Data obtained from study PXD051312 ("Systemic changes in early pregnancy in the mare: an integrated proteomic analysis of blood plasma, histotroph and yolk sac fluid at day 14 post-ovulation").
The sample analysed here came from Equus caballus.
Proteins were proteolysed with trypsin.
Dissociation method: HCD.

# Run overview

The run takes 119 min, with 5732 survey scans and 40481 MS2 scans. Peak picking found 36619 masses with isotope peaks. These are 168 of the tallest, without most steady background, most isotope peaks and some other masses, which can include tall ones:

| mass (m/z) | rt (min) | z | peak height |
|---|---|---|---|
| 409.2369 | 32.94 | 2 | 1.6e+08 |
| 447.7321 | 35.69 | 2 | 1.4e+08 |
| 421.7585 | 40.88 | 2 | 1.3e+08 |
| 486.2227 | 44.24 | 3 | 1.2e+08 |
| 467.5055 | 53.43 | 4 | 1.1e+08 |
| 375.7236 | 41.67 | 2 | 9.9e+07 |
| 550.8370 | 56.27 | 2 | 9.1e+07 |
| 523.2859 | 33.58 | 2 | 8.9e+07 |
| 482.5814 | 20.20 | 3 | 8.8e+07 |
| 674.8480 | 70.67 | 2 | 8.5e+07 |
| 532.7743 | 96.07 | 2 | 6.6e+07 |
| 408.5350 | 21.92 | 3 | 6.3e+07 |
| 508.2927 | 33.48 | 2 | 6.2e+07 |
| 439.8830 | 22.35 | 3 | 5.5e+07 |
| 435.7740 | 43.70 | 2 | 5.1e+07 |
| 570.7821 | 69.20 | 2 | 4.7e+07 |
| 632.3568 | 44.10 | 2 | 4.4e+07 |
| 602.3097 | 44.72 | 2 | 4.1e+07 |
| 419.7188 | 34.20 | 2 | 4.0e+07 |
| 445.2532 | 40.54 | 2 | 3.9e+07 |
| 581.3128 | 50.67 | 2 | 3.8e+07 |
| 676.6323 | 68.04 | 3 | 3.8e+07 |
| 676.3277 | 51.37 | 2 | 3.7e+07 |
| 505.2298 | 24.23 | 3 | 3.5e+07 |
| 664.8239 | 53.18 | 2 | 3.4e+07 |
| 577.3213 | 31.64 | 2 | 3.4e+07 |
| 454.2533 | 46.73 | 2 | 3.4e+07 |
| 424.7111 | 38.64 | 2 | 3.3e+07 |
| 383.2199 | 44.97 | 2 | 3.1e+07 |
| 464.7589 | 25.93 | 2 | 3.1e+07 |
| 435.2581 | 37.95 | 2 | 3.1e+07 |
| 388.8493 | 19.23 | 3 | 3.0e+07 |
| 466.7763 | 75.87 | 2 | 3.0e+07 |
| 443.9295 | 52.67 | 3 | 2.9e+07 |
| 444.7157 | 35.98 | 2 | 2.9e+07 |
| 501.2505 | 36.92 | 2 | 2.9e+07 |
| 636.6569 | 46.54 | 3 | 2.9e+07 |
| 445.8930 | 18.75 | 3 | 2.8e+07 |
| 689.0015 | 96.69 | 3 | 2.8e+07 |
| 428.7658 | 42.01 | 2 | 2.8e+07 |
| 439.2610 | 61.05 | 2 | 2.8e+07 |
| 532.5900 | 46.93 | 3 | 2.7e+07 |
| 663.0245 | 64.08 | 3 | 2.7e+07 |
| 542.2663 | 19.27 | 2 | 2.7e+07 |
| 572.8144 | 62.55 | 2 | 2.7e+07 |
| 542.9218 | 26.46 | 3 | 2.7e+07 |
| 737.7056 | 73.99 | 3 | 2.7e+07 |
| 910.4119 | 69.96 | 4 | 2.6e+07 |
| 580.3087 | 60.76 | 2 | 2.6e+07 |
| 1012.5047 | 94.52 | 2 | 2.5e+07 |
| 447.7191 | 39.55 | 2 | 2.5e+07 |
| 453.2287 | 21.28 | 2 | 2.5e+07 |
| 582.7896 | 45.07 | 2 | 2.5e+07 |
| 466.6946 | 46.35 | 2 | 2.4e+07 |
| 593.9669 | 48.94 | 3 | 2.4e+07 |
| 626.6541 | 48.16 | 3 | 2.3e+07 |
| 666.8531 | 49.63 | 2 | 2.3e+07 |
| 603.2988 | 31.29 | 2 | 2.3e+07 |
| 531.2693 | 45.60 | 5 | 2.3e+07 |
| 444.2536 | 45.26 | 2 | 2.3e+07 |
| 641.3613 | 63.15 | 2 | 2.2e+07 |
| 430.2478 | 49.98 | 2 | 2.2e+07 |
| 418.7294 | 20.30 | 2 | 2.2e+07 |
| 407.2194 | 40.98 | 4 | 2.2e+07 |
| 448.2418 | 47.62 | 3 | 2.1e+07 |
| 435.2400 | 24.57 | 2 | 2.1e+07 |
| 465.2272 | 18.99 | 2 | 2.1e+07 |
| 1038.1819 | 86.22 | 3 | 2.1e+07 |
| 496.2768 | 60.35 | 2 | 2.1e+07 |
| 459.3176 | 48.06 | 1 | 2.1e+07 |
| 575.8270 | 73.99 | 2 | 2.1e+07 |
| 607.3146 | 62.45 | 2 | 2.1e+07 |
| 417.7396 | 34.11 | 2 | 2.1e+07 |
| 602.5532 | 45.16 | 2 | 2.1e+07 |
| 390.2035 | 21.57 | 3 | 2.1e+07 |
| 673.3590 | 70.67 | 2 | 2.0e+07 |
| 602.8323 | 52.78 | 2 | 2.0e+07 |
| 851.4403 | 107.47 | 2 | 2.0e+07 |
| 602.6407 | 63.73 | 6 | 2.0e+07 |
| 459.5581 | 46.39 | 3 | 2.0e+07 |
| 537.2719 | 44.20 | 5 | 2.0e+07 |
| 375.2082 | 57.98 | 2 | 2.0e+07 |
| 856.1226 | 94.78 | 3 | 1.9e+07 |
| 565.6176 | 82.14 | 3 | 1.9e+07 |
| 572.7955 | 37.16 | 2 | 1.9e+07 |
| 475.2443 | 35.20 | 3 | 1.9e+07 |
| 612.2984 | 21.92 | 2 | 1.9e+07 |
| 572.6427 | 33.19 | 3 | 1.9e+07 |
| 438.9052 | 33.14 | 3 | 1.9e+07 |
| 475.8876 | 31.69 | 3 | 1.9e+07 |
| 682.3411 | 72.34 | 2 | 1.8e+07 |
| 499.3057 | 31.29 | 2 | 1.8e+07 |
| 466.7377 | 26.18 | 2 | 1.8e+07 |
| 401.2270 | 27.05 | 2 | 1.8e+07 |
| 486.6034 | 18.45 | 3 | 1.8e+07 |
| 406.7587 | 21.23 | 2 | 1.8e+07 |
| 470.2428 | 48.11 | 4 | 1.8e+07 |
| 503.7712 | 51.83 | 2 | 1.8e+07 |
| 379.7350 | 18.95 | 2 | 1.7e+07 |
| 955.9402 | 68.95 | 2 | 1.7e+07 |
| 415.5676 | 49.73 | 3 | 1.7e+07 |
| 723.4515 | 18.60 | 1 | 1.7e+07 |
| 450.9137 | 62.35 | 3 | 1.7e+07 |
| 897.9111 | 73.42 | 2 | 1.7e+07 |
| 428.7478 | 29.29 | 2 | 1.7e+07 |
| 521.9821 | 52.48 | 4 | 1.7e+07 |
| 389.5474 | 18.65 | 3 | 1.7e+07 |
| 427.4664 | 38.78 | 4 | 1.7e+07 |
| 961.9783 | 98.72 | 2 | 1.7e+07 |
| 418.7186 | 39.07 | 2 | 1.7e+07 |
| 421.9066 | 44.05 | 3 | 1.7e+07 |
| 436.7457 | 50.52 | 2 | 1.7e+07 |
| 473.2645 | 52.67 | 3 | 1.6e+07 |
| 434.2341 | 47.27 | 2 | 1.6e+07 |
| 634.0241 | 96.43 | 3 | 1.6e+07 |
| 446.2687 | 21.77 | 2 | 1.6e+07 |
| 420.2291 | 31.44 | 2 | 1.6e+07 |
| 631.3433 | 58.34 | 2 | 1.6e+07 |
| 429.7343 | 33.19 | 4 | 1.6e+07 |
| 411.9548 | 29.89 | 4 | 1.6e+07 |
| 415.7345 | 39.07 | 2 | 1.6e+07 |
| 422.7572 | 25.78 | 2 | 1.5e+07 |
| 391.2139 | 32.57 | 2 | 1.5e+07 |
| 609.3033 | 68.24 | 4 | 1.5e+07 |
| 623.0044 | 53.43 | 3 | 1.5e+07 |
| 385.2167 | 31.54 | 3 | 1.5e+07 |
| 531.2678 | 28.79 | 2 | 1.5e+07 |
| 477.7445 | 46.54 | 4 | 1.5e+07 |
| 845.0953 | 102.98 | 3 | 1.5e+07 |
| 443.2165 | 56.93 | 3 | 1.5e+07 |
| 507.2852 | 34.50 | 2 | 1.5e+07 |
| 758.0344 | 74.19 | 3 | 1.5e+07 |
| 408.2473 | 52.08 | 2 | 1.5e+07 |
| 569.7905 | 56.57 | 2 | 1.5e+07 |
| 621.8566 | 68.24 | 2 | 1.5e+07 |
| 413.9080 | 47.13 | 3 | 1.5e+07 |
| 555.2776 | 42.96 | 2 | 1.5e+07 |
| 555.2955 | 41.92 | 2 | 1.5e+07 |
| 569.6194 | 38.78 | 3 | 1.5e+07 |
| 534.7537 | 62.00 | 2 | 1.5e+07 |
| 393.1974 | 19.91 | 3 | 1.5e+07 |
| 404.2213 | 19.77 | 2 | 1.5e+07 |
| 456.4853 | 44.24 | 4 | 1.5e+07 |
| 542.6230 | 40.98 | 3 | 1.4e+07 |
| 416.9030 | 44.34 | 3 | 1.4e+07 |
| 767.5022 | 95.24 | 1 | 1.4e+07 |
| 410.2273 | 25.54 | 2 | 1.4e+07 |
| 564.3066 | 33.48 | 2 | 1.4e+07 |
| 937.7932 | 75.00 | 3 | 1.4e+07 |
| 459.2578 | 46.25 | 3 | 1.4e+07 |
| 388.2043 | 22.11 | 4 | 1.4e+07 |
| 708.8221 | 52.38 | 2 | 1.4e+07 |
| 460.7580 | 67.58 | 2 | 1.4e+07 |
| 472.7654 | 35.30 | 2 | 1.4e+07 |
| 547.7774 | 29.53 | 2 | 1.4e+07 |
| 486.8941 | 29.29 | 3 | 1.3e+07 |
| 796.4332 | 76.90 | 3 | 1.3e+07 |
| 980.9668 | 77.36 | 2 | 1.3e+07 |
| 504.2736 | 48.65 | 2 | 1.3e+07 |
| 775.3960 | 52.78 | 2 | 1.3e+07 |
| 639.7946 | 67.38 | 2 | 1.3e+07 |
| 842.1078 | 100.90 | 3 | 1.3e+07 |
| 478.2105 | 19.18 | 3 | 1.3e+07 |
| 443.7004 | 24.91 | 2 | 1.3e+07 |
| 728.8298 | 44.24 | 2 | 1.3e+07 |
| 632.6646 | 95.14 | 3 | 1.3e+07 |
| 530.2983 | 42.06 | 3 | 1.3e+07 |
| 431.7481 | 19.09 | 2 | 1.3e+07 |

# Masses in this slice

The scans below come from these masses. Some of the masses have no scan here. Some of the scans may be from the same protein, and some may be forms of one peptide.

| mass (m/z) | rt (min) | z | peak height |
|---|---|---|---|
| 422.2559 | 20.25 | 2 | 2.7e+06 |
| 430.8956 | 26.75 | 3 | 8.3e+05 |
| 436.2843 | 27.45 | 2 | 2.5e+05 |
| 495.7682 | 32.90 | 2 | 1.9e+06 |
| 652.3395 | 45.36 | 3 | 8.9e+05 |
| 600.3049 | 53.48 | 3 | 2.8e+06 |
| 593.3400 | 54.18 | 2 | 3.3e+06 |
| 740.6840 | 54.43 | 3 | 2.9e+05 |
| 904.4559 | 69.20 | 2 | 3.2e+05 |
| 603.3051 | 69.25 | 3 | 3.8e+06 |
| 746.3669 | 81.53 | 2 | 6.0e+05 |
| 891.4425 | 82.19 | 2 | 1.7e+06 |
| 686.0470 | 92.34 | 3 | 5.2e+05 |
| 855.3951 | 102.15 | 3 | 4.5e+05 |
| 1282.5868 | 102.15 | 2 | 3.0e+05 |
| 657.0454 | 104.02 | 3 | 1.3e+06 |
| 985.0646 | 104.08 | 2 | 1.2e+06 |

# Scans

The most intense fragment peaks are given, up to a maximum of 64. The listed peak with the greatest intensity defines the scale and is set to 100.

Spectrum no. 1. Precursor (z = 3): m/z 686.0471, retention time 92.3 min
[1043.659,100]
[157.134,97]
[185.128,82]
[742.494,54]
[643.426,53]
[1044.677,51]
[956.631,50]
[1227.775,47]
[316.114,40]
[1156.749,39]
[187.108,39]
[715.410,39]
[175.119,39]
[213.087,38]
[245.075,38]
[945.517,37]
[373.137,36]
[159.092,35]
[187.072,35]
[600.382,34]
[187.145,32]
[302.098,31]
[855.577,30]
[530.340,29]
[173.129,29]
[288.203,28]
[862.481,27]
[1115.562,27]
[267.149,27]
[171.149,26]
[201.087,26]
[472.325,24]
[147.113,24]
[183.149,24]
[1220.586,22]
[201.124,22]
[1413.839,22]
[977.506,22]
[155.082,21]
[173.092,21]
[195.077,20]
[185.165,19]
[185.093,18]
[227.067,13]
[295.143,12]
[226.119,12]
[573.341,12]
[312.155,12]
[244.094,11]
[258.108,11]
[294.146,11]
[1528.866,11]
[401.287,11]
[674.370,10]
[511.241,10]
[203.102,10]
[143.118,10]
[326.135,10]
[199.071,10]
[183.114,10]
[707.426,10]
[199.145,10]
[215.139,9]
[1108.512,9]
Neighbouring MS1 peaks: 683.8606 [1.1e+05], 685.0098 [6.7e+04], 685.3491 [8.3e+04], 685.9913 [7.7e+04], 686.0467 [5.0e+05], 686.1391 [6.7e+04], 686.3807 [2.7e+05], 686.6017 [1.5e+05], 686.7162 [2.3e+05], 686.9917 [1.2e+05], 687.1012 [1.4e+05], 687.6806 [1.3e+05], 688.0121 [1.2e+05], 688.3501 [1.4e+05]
Proposed sequence: IAEDVDGEALSTLVLNRLK - very high, 99%
Peak assignments: 147.113 -> y1+, 530.340 -> y4+, 643.426 -> y5+, 742.494 -> y6+, 855.577 -> y7+, 956.631 -> y8+, 1043.659 -> y9+, 1156.749 -> y10+, 1227.775 -> y11+, 1413.839 -> y13+, 707.426 -> y13++, 1528.866 -> y14+, 185.128 -> b2+, 157.134 -> a2+, 258.108 -> internal-GEA, 302.098 -> internal-DGE, 316.114 -> internal-AED, 373.137 -> internal-DGEA

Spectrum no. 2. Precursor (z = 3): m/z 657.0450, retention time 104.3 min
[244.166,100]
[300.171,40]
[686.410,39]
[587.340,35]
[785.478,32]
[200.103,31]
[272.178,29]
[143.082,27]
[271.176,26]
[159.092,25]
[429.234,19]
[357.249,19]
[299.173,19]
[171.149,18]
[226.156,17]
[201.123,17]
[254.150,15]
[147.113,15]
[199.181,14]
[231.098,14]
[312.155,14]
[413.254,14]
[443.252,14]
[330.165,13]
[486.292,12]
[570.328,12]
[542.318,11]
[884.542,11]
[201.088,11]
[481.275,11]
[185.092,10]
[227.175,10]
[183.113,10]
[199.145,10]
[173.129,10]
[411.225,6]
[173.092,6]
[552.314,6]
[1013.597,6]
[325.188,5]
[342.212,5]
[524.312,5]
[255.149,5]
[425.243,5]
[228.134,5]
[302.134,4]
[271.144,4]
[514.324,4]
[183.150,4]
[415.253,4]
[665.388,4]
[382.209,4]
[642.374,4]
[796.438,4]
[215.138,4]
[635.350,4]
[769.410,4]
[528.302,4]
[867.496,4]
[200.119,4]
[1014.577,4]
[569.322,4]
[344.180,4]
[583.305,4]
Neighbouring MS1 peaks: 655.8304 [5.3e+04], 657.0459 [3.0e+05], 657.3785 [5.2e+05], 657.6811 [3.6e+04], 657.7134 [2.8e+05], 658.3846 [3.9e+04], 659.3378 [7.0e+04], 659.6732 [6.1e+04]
Proposed sequence: AAGVASLLTTAEVVVTEIPK - very high, 99%
Peak assignments: 147.113 -> y1+, 244.166 -> y2+, 357.249 -> y3+, 486.292 -> y4+, 587.340 -> y5+, 686.410 -> y6+, 785.478 -> y7+, 884.542 -> y8+, 1013.597 -> y9+, 143.082 -> b2+, 200.103 -> b3+, 299.173 -> b4+, 570.328 -> b7+, 226.156 -> y2-H2O+, 635.350 -> y12-NH3++, 552.314 -> b7-H2O+, 867.496 -> b10-H2O+, 271.176 -> a4+, 171.149 -> internal-VV-CO, 173.092 -> internal-TA, 173.129 -> internal-SL-CO, 183.113 -> internal-SL-H2O, 199.145 -> internal-VV, 199.181 -> internal-LL-CO, 201.088 -> internal-AE, 201.123 -> internal-SL, 215.138 -> internal-LT, 227.175 -> internal-LL, 228.134 -> internal-AGV, 231.098 -> internal-TE, 302.134 -> internal-TAE, 312.155 -> internal-VTE-H2O, 330.165 -> internal-VTE, 344.180 -> internal-TEI, 415.253 -> internal-SLLT, 429.234 -> internal-VVTE, 443.252 -> internal-VTEI

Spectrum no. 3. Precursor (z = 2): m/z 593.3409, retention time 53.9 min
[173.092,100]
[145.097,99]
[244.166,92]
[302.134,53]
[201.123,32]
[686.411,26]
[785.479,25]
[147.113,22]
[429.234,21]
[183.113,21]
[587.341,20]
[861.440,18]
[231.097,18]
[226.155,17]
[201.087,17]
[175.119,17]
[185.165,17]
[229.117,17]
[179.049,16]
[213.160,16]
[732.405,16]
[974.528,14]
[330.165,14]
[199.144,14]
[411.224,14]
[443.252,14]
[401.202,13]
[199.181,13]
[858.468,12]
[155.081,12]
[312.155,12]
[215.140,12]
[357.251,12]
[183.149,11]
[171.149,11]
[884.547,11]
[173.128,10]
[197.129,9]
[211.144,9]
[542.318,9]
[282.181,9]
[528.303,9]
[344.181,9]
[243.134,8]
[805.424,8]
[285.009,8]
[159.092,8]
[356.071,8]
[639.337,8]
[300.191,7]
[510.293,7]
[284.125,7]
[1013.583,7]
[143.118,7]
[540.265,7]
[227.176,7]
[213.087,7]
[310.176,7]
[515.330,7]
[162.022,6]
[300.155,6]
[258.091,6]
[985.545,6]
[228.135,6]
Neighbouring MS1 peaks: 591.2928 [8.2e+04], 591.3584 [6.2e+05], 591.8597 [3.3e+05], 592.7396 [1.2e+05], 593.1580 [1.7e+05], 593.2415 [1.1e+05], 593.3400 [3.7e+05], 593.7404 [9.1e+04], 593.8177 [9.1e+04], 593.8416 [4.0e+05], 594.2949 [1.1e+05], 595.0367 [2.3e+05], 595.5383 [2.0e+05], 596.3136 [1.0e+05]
Relative to scan 2, the neutral mass is about 783.45 Da lighter. Recurring here: scan 2's y1+, y2+, y3+, y5+, y6+, y7+, y8+ and y9+.
Proposed sequence: TAEVVVTEIPK - very high, 99%
Peak assignments: 147.113 -> y1+, 244.166 -> y2+, 357.251 -> y3+, 587.341 -> y5+, 686.411 -> y6+, 785.479 -> y7+, 884.547 -> y8+, 1013.583 -> y9+, 173.092 -> b2+, 302.134 -> b3+, 401.202 -> b4+, 226.155 -> y2-H2O+, 155.081 -> b2-H2O+, 284.125 -> b3-H2O+, 145.097 -> a2+, 171.149 -> internal-VV-CO, 173.128 -> internal-VT-CO, 183.113 -> internal-VT-H2O, 183.149 -> internal-IP-CO, 199.144 -> internal-VV, 201.087 -> internal-AE, 201.123 -> internal-VT, 211.144 -> internal-IP, 213.087 -> internal-TE-H2O, 215.140 -> internal-EI-CO, 229.117 -> internal-EV, 231.097 -> internal-TE, 243.134 -> internal-EI, 282.181 -> internal-VVT-H2O, 300.155 -> internal-AEV, 300.191 -> internal-VVT, 312.155 -> internal-VTE-H2O, 330.165 -> internal-VTE, 344.181 -> internal-TEI, 429.234 -> internal-VVTE, 443.252 -> internal-VTEI

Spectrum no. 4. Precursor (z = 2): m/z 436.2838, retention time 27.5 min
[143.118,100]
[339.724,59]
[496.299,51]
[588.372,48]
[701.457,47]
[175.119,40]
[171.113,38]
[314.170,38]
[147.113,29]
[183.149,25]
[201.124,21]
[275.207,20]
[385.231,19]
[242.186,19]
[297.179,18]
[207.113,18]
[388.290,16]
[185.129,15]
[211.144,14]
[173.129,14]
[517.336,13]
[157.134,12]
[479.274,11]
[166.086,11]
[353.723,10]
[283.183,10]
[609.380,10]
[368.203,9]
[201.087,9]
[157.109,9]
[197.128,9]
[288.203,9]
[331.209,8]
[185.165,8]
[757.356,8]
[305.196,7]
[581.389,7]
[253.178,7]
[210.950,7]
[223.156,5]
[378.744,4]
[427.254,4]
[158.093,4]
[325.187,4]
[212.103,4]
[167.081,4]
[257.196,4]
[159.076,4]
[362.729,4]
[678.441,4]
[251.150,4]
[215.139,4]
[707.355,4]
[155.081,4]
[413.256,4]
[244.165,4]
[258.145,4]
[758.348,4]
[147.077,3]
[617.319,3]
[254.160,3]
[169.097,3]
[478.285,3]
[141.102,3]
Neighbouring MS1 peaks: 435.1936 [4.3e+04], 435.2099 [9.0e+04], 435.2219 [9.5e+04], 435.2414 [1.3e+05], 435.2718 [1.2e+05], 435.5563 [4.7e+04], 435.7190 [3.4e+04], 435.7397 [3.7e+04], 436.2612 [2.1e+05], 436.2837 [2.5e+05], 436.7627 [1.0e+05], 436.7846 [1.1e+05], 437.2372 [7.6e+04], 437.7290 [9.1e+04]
Proposed sequence: AVIAELKK - very high, 99%
Peak assignments: 147.113 -> y1+, 275.207 -> y2+, 388.290 -> y3+, 517.336 -> y4+, 588.372 -> y5+, 701.457 -> y6+, 171.113 -> b2+, 257.196 -> y2-H2O+, 143.118 -> a2+, 314.170 -> internal-IAE, 427.254 -> internal-IAEL

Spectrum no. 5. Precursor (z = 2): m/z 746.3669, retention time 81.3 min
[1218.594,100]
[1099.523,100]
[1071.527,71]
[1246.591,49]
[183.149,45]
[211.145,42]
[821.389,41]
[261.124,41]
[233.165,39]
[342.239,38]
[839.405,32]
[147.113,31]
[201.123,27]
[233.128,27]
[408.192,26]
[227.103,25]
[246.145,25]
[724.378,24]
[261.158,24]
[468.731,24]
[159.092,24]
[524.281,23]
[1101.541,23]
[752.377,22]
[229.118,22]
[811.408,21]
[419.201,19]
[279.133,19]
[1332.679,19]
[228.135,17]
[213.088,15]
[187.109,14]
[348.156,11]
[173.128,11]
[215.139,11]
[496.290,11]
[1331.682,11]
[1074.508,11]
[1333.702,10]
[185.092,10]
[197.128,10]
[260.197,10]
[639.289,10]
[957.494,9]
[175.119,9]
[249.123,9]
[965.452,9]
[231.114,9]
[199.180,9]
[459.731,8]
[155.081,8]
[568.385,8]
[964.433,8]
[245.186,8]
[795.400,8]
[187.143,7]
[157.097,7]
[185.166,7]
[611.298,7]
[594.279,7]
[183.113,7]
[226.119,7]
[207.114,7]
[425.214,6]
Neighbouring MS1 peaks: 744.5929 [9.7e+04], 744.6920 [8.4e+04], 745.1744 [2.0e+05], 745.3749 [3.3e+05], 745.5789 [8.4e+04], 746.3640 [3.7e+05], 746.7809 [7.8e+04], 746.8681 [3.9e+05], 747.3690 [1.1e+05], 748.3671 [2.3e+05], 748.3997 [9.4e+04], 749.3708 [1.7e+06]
Proposed sequence: FDRGYISPYFIN - very high, 99%
Peak assignments: 246.145 -> y2+, 419.201 -> b3+, 639.289 -> b5+, 752.377 -> b6+, 839.405 -> b7+, 468.731 -> b8++, 1099.523 -> b9+, 1246.591 -> b10+, 228.135 -> y2-H2O+, 229.118 -> y2-NH3+, 821.389 -> b7-H2O+, 459.731 -> b8-H2O++, 611.298 -> a5+, 724.378 -> a6+, 811.408 -> a7+, 1071.527 -> a9+, 1218.594 -> a10+, 348.156 -> internal-SPY, 408.192 -> internal-PYF

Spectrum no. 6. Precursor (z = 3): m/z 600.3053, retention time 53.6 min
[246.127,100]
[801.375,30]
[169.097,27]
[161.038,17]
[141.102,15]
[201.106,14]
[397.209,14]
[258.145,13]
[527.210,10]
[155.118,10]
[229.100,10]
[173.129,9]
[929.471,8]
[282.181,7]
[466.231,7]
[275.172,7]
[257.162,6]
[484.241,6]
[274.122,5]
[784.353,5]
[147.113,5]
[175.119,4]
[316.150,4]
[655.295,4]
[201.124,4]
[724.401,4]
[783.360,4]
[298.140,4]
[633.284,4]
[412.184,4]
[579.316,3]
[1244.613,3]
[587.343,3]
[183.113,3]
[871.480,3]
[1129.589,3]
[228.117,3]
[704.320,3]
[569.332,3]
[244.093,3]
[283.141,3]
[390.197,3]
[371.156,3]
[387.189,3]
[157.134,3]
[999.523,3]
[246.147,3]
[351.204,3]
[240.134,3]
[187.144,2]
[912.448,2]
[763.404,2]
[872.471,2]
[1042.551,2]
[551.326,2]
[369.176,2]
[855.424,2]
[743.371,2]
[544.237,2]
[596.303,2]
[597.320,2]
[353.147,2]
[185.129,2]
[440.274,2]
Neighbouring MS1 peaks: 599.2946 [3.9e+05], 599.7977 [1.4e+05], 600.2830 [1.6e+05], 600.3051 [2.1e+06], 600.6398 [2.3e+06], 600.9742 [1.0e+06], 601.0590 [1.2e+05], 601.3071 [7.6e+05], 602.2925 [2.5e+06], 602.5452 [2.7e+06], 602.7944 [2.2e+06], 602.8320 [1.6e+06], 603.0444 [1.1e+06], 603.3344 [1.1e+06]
Proposed sequence: C[+57.0215]IPALDSIKPANEDQK - very high, 99%
Peak assignments: 147.113 -> y1+, 275.172 -> y2+, 390.197 -> y3+, 633.284 -> y5+, 704.320 -> y6+, 801.375 -> y7+, 929.471 -> y8+, 1042.551 -> y9+, 1129.589 -> y10+, 1244.613 -> y11+, 763.404 -> y14++, 274.122 -> b2+, 257.162 -> y2-H2O+, 258.145 -> y2-NH3+, 783.360 -> y7-H2O+, 784.353 -> y7-NH3+, 912.448 -> y8-NH3+, 246.127 -> a2+, 141.102 -> internal-PA-CO, 157.134 -> internal-AL-CO, 169.097 -> internal-PA, 173.129 -> internal-SI-CO, 183.113 -> internal-SI-H2O, 185.129 -> internal-AL, 201.124 -> internal-SI, 244.093 -> internal-NE, 282.181 -> internal-IPA, 283.141 -> internal-PAN, 298.140 -> internal-LDS-H2O, 316.150 -> internal-LDS, 387.189 -> internal-ALDS, 397.209 -> internal-PALD, 412.184 -> internal-PANE, 484.241 -> internal-PALDS, 527.210 -> internal-PANED

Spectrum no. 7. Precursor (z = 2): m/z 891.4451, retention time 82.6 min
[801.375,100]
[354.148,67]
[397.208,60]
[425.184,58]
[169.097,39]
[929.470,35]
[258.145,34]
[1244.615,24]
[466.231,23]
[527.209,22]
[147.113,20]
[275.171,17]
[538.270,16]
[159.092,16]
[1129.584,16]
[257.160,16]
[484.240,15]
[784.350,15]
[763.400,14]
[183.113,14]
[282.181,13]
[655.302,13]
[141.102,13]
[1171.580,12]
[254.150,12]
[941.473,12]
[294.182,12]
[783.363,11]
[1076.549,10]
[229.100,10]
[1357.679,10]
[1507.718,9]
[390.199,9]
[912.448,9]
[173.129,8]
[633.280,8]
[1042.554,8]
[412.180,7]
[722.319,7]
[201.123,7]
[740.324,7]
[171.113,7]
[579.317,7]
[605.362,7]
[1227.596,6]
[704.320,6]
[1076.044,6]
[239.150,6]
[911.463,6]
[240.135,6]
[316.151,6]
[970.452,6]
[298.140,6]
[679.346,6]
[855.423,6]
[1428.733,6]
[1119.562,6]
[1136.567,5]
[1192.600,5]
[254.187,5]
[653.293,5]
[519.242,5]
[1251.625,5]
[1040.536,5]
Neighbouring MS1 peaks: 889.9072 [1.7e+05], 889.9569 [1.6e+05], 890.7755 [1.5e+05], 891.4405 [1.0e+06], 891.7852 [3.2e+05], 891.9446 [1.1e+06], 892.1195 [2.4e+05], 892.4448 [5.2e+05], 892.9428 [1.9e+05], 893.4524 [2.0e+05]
Proposed sequence: C[+39.9949]IPALDSIKPANEDQK - low, 40%
Peak assignments: 147.113 -> y1+, 275.171 -> y2+, 390.199 -> y3+, 519.242 -> y4+, 633.280 -> y5+, 704.320 -> y6+, 801.375 -> y7+, 929.470 -> y8+, 1042.554 -> y9+, 1129.584 -> y10+, 1244.615 -> y11+, 1357.679 -> y12+, 679.346 -> y12++, 1428.733 -> y13+, 763.400 -> y14++, 354.148 -> b3+, 425.184 -> b4+, 538.270 -> b5+, 653.293 -> b6+, 740.324 -> b7+, 1507.718 -> b14+, 257.160 -> y2-H2O+, 258.145 -> y2-NH3+, 783.363 -> y7-H2O+, 784.350 -> y7-NH3+, 911.463 -> y8-H2O+, 912.448 -> y8-NH3+, 1227.596 -> y11-NH3+, 722.319 -> b7-H2O+, 229.100 -> a2+, 141.102 -> internal-PA-CO, 169.097 -> internal-PA, 173.129 -> internal-SI-CO, 183.113 -> internal-SI-H2O, 201.123 -> internal-SI, 282.181 -> internal-IPA, 298.140 -> internal-LDS-H2O, 316.151 -> internal-LDS, 397.208 -> internal-PALD, 412.180 -> internal-PANE, 484.240 -> internal-PALDS, 527.209 -> internal-PANED

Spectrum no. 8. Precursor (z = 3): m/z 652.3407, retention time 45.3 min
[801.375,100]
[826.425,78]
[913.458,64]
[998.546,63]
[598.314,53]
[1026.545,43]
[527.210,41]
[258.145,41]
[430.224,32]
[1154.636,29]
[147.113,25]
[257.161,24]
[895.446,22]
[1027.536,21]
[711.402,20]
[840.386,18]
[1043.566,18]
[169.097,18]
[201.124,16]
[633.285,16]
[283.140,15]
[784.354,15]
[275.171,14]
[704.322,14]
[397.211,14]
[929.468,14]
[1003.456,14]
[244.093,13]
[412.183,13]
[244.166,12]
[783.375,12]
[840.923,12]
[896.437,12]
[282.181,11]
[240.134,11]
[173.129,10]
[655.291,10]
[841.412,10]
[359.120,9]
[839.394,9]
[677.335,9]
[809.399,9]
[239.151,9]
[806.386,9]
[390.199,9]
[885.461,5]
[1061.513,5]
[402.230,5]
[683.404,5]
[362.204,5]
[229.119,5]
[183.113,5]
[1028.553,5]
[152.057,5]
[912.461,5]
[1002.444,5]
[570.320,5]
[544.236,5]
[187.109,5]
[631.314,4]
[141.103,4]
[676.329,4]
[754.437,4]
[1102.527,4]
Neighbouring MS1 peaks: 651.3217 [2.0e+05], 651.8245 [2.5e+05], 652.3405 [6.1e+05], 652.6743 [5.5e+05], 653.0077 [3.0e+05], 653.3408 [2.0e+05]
Relative to scan 6, the neutral mass is about 156.11 Da heavier. Shared peaks include that scan's y1+, y2+, y3+, y5+, y6+, y7+ and y8+. Moved by the same mass: that scan's b2+ to 430.224 (b3+ here).
Proposed sequence: RC[+57.0215]IPALDSIKPANEDQK - very high, 99%
Peak assignments: 147.113 -> y1+, 275.171 -> y2+, 390.199 -> y3+, 633.285 -> y5+, 704.322 -> y6+, 801.375 -> y7+, 929.468 -> y8+, 430.224 -> b3+, 598.314 -> b5+, 711.402 -> b6+, 826.425 -> b7+, 913.458 -> b8+, 1026.545 -> b9+, 1154.636 -> b10+, 840.923 -> b15++, 257.161 -> y2-H2O+, 258.145 -> y2-NH3+, 784.354 -> y7-NH3+, 809.399 -> b7-NH3+, 895.446 -> b8-H2O+, 896.437 -> b8-NH3+, 402.230 -> a3+, 570.320 -> a5+, 683.404 -> a6+, 885.461 -> a8+, 998.546 -> a9+, 141.103 -> internal-PA-CO, 169.097 -> internal-PA, 173.129 -> internal-SI-CO, 183.113 -> internal-SI-H2O, 201.124 -> internal-SI, 229.119 -> internal-LD, 244.093 -> internal-NE, 282.181 -> internal-IPA, 283.140 -> internal-PAN, 359.120 -> internal-NED, 397.211 -> internal-PALD, 412.183 -> internal-PANE, 527.210 -> internal-PANED

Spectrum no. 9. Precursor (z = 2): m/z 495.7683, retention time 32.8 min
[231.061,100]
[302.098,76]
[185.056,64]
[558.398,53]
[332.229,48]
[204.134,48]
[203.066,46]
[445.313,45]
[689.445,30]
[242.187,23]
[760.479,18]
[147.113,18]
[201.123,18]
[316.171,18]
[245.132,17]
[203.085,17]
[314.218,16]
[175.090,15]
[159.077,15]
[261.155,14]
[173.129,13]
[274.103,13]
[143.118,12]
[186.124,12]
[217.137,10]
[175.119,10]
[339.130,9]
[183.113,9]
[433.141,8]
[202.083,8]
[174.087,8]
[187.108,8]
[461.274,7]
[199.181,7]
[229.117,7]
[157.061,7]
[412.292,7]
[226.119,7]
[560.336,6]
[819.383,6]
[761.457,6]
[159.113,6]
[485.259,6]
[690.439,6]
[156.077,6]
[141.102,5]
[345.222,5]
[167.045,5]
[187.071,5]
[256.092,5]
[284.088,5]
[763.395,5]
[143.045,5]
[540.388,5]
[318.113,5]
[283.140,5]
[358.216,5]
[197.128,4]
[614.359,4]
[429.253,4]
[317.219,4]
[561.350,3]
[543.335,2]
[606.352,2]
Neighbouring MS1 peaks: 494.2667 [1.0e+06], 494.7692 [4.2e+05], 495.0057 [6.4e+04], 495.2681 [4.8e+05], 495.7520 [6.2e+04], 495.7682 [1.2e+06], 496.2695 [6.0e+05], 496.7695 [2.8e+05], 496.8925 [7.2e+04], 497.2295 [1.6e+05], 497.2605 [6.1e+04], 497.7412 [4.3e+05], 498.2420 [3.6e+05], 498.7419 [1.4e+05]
Proposed sequence: DDAMLLKGK - very high, 99%
Peak assignments: 147.113 -> y1+, 204.134 -> y2+, 332.229 -> y3+, 445.313 -> y4+, 558.398 -> y5+, 345.222 -> y6++, 760.479 -> y7+, 231.061 -> b2+, 302.098 -> b3+, 433.141 -> b4+, 186.124 -> y2-H2O+, 187.108 -> y2-NH3+, 314.218 -> y3-H2O+, 429.253 -> y8-H2O++, 284.088 -> b3-H2O+, 203.066 -> a2+, 274.103 -> a3+, 159.077 -> internal-DA-CO, 175.090 -> internal-AM-CO, 187.071 -> internal-DA, 203.085 -> internal-AM, 217.137 -> internal-ML-CO, 242.187 -> internal-LK, 245.132 -> internal-ML, 316.171 -> internal-AML, 318.113 -> internal-DAM, 358.216 -> internal-MLL, 412.292 -> internal-LLKG

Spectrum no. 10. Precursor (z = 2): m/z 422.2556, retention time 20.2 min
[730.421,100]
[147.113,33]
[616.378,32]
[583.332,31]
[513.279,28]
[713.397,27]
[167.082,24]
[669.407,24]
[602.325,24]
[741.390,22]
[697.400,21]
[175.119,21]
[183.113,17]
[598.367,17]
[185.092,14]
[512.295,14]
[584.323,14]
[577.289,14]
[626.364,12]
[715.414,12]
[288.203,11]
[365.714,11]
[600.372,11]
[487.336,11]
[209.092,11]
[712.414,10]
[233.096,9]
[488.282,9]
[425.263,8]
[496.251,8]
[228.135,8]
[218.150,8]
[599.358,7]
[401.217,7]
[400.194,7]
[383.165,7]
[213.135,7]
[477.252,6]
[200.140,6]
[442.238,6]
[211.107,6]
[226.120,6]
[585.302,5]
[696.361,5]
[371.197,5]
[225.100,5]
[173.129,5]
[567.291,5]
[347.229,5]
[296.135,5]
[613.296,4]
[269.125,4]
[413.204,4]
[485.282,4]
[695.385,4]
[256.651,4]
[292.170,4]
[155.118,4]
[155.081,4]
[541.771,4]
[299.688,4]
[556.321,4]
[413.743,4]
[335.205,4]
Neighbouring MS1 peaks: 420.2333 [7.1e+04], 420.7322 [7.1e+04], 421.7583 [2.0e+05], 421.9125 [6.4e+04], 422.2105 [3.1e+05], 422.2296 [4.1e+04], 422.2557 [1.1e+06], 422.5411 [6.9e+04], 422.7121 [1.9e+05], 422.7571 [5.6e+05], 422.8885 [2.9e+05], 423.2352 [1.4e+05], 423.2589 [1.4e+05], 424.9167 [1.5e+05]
Proposed sequence: LNERLAK - very high, 99%
Peak assignments: 147.113 -> y1+, 218.150 -> y2+, 487.336 -> y4+, 616.378 -> y5+, 730.421 -> y6+, 365.714 -> y6++, 228.135 -> b2+, 513.279 -> b4+, 626.364 -> b5+, 697.400 -> b6+, 598.367 -> y5-H2O+, 299.688 -> y5-H2O++, 712.414 -> y6-H2O+, 713.397 -> y6-NH3+, 211.107 -> b2-NH3+, 496.251 -> b4-NH3+, 200.140 -> a2+, 485.282 -> a4+, 669.407 -> a6+, 413.743 -> prec-NH3++, 400.194 -> internal-NER

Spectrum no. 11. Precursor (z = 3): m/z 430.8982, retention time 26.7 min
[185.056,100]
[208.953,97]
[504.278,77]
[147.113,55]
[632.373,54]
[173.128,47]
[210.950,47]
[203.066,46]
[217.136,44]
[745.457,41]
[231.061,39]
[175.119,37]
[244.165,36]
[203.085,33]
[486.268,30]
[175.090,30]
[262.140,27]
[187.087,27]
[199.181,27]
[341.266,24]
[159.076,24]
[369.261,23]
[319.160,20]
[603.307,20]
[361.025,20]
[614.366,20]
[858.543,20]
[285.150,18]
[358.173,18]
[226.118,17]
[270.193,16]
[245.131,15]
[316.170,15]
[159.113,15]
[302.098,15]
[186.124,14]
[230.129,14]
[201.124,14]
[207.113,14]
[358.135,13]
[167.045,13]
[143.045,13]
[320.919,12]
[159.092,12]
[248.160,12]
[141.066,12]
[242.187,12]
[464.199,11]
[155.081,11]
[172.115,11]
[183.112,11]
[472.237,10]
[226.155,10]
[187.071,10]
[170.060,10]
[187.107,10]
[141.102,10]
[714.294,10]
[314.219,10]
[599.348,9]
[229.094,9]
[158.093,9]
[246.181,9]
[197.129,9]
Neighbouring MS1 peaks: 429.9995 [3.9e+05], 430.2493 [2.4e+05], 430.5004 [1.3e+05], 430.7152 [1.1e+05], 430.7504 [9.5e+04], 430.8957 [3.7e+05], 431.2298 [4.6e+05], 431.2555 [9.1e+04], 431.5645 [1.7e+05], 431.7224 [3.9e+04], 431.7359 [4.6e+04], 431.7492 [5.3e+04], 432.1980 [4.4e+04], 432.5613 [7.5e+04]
Compared with scan 9, the neutral mass is about 300.15 Da heavier. The peaks in common include that scan's b2+, b3+ and y1+. Shifted by that mass: scan 9's y2+ to 504.278 (y5+ here), y3+ to 632.373 (y6+ here), y4+ to 745.457 (y7+ here), y5+ to 858.543 (y8+ here).
Proposed sequence: DDAMLLKGKGDK - high, 90%
Peak assignments: 147.113 -> y1+, 262.140 -> y2+, 319.160 -> y3+, 504.278 -> y5+, 632.373 -> y6+, 745.457 -> y7+, 858.543 -> y8+, 231.061 -> b2+, 302.098 -> b3+, 486.268 -> y5-H2O+, 614.366 -> y6-H2O+, 203.066 -> a2+, 314.219 -> internal-KGK, 316.170 -> internal-AML, 358.173 -> internal-GKGD

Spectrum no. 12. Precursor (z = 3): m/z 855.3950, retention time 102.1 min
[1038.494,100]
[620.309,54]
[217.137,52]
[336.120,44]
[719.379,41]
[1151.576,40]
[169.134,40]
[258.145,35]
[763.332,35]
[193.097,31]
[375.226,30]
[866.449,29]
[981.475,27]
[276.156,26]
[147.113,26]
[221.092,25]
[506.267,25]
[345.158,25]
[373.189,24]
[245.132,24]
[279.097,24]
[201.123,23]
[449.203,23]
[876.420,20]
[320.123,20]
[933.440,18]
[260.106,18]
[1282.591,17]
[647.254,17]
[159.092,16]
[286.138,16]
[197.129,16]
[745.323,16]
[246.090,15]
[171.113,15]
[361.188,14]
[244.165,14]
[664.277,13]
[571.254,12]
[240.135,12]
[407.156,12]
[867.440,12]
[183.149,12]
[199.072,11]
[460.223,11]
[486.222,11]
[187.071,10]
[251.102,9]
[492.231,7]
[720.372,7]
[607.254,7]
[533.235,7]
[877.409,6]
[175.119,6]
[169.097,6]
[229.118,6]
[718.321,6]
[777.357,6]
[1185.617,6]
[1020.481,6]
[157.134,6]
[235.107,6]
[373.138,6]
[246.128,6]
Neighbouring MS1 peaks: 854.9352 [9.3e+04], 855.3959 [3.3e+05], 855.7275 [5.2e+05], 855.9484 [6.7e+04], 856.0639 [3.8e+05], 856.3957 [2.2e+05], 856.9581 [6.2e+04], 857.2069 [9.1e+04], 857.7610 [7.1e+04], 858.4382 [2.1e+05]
Proposed sequence: IMQSSSEIGYDAMLGDFVNMVEK - very high, 99%
Peak assignments: 147.113 -> y1+, 276.156 -> y2+, 375.226 -> y3+, 506.267 -> y4+, 620.309 -> y5+, 719.379 -> y6+, 866.449 -> y7+, 981.475 -> y8+, 1038.494 -> y9+, 1151.576 -> y10+, 245.132 -> b2+, 373.189 -> b3+, 460.223 -> b4+, 763.332 -> b7+, 876.420 -> b8+, 933.440 -> b9+, 258.145 -> y2-H2O+, 1020.481 -> y9-H2O+, 745.323 -> b7-H2O+, 217.137 -> a2+, 1282.591 -> prec++, 171.113 -> internal-IG, 187.071 -> internal-DA, 193.097 -> internal-GY-CO, 201.123 -> internal-VE-CO, 221.092 -> internal-GY, 229.118 -> internal-VE, 246.090 -> internal-NM, 251.102 -> internal-YD-CO, 260.106 -> internal-MQ, 279.097 -> internal-YD, 286.138 -> internal-LGD, 320.123 -> internal-GDF, 336.120 -> internal-GYD, 345.158 -> internal-VNM, 361.188 -> internal-FVN, 407.156 -> internal-GYDA, 449.203 -> internal-IGYD, 492.231 -> internal-FVNM

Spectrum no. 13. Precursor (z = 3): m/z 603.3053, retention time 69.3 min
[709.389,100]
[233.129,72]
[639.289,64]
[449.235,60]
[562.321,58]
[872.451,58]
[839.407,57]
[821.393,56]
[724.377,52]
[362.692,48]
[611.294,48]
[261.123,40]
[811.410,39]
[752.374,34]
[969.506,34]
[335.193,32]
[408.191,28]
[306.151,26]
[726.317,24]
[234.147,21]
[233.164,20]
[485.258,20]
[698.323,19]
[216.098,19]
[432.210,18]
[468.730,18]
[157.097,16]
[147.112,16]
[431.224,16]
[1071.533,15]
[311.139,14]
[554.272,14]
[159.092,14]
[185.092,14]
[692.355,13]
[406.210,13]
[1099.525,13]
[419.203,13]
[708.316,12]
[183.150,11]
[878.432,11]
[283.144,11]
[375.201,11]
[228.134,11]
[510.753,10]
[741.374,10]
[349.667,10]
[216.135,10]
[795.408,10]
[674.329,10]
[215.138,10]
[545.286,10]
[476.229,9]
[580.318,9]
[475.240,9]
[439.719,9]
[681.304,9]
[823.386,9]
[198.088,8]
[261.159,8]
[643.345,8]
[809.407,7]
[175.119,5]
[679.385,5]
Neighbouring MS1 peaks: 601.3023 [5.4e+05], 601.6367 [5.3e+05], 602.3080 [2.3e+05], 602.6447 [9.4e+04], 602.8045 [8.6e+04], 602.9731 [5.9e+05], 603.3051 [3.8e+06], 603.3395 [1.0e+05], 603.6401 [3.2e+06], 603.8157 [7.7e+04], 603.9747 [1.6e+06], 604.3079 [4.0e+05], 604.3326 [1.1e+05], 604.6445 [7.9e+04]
Compared with scan 5, this peptide measures about 316.17 Da heavier. The peaks in common include that scan's b3+, b5+, b6+, b7+, b8++ and b9+. Moved by the same mass: that scan's y2+ to 562.321 (y5+ here).
Proposed sequence: FDRGYISPYFINTSK - very high, 99%
Peak assignments: 147.112 -> y1+, 234.147 -> y2+, 335.193 -> y3+, 449.235 -> y4+, 562.321 -> y5+, 709.389 -> y6+, 872.451 -> y7+, 969.506 -> y8+, 485.258 -> y8++, 419.203 -> b3+, 476.229 -> b4+, 639.289 -> b5+, 752.374 -> b6+, 839.407 -> b7+, 468.730 -> b8++, 1099.525 -> b9+, 216.135 -> y2-H2O+, 159.092 -> y3-H2O++, 431.224 -> y4-H2O+, 432.210 -> y4-NH3+, 545.286 -> y5-NH3+, 692.355 -> y6-NH3+, 311.139 -> b5-H2O++, 821.393 -> b7-H2O+, 611.294 -> a5+, 724.377 -> a6+, 811.410 -> a7+, 1071.533 -> a9+, 157.097 -> internal-SP-CO, 185.092 -> internal-SP, 198.088 -> internal-NT-H2O, 216.098 -> internal-NT, 228.134 -> internal-IN, 233.129 -> internal-PY-CO, 233.164 -> internal-FI-CO, 261.123 -> internal-PY, 261.159 -> internal-FI, 375.201 -> internal-FIN, 408.191 -> internal-PYF

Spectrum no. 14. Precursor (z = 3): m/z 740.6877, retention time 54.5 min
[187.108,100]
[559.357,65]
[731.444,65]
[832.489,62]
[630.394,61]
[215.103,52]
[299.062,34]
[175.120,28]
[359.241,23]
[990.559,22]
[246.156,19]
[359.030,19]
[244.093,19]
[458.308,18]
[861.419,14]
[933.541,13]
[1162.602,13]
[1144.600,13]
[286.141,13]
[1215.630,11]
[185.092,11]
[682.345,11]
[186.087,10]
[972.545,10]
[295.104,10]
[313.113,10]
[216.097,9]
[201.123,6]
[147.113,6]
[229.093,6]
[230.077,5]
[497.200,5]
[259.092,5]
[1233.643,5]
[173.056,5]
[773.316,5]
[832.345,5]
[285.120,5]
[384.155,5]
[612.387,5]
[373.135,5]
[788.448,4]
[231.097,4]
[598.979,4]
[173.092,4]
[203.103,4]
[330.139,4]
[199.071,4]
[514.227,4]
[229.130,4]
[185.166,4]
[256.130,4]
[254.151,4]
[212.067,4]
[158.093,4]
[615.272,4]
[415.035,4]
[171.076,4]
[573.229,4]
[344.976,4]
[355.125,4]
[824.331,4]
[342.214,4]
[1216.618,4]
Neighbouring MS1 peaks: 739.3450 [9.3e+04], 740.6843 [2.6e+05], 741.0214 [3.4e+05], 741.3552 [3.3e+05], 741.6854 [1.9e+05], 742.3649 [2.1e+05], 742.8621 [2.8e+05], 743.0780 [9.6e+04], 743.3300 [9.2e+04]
Proposed sequence: DVANNTNEEAGDGTTTATVLAR - very high, 99%
Peak assignments: 175.120 -> y1+, 246.156 -> y2+, 359.241 -> y3+, 458.308 -> y4+, 559.357 -> y5+, 630.394 -> y6+, 731.444 -> y7+, 832.489 -> y8+, 933.541 -> y9+, 990.559 -> y10+, 1162.602 -> y12+, 1233.643 -> y13+, 215.103 -> b2+, 286.141 -> b3+, 514.227 -> b5+, 615.272 -> b6+, 158.093 -> y1-NH3+, 229.130 -> y2-NH3+, 342.214 -> y3-NH3+, 612.387 -> y6-H2O+, 972.545 -> y10-H2O+, 1144.600 -> y12-H2O+, 1215.630 -> y13-H2O+, 1216.618 -> y13-NH3+, 497.200 -> b5-NH3+, 187.108 -> a2+, 173.056 -> internal-GD, 173.092 -> internal-TA, 185.092 -> internal-TT-H2O, 186.087 -> internal-AN, 201.123 -> internal-TV, 203.103 -> internal-TT, 216.097 -> internal-NT, 229.093 -> internal-NN, 230.077 -> internal-GDG, 231.097 -> internal-EE-CO, 244.093 -> internal-NE, 259.092 -> internal-EE, 330.139 -> internal-NNT, 355.125 -> internal-NEE-H2O, 373.135 -> internal-NEE

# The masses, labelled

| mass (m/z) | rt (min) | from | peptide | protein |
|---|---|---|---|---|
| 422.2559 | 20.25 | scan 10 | LNERLAK | HSPD1 |
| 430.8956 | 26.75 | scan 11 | DDAMLLKGKGDK | HSPD1 |
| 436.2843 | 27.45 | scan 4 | AVIAELKK | HSPD1 |
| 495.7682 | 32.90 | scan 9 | DDAMLLKGK | HSPD1 |
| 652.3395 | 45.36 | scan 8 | RC[+57.0215]IPALDSIKPANEDQK | HSPD1 |
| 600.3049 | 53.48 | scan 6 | C[+57.0215]IPALDSIKPANEDQK | HSPD1 |
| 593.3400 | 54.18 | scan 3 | TAEVVVTEIPK | HSPD1 |
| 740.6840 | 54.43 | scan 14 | DVANNTNEEAGDGTTTATVLAR | HSPD1 |
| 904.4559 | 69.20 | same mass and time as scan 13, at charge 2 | FDRGYISPYFINTSK | HSPD1 |
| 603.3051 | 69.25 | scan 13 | FDRGYISPYFINTSK | HSPD1 |
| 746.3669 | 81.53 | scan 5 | FDRGYISPYFIN | HSPD1 |
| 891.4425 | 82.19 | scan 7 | C[+39.9949]IPALDSIKPANEDQK (only a guess) | HSPD1, if the peptide is right |
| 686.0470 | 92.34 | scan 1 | IAEDVDGEALSTLVLNRLK | HSPD1 |
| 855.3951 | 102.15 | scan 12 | IMQSSSEIGYDAMLGDFVNMVEK | HSPD1 |
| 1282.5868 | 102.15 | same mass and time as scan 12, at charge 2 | IMQSSSEIGYDAMLGDFVNMVEK | HSPD1 |
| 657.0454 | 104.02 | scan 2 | AAGVASLLTTAEVVVTEIPK | HSPD1 |
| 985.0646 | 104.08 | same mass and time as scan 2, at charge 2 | AAGVASLLTTAEVVVTEIPK | HSPD1 |

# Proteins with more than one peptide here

- Scans 1, 2, 3, 4, 5, 6, 8, 9, 10, 11, 12, 13 and 14: 13 peptides of 60 kDa heat shock protein, mitochondrial (HSPD1, A0A9L0S8L8). These scans cover residues 114-135, 164-171, 233-247, 288-306, 367-378, 404-410, 460-476, 508-530 and 546-565 of its 587 residues. Scan 7 may belong here too.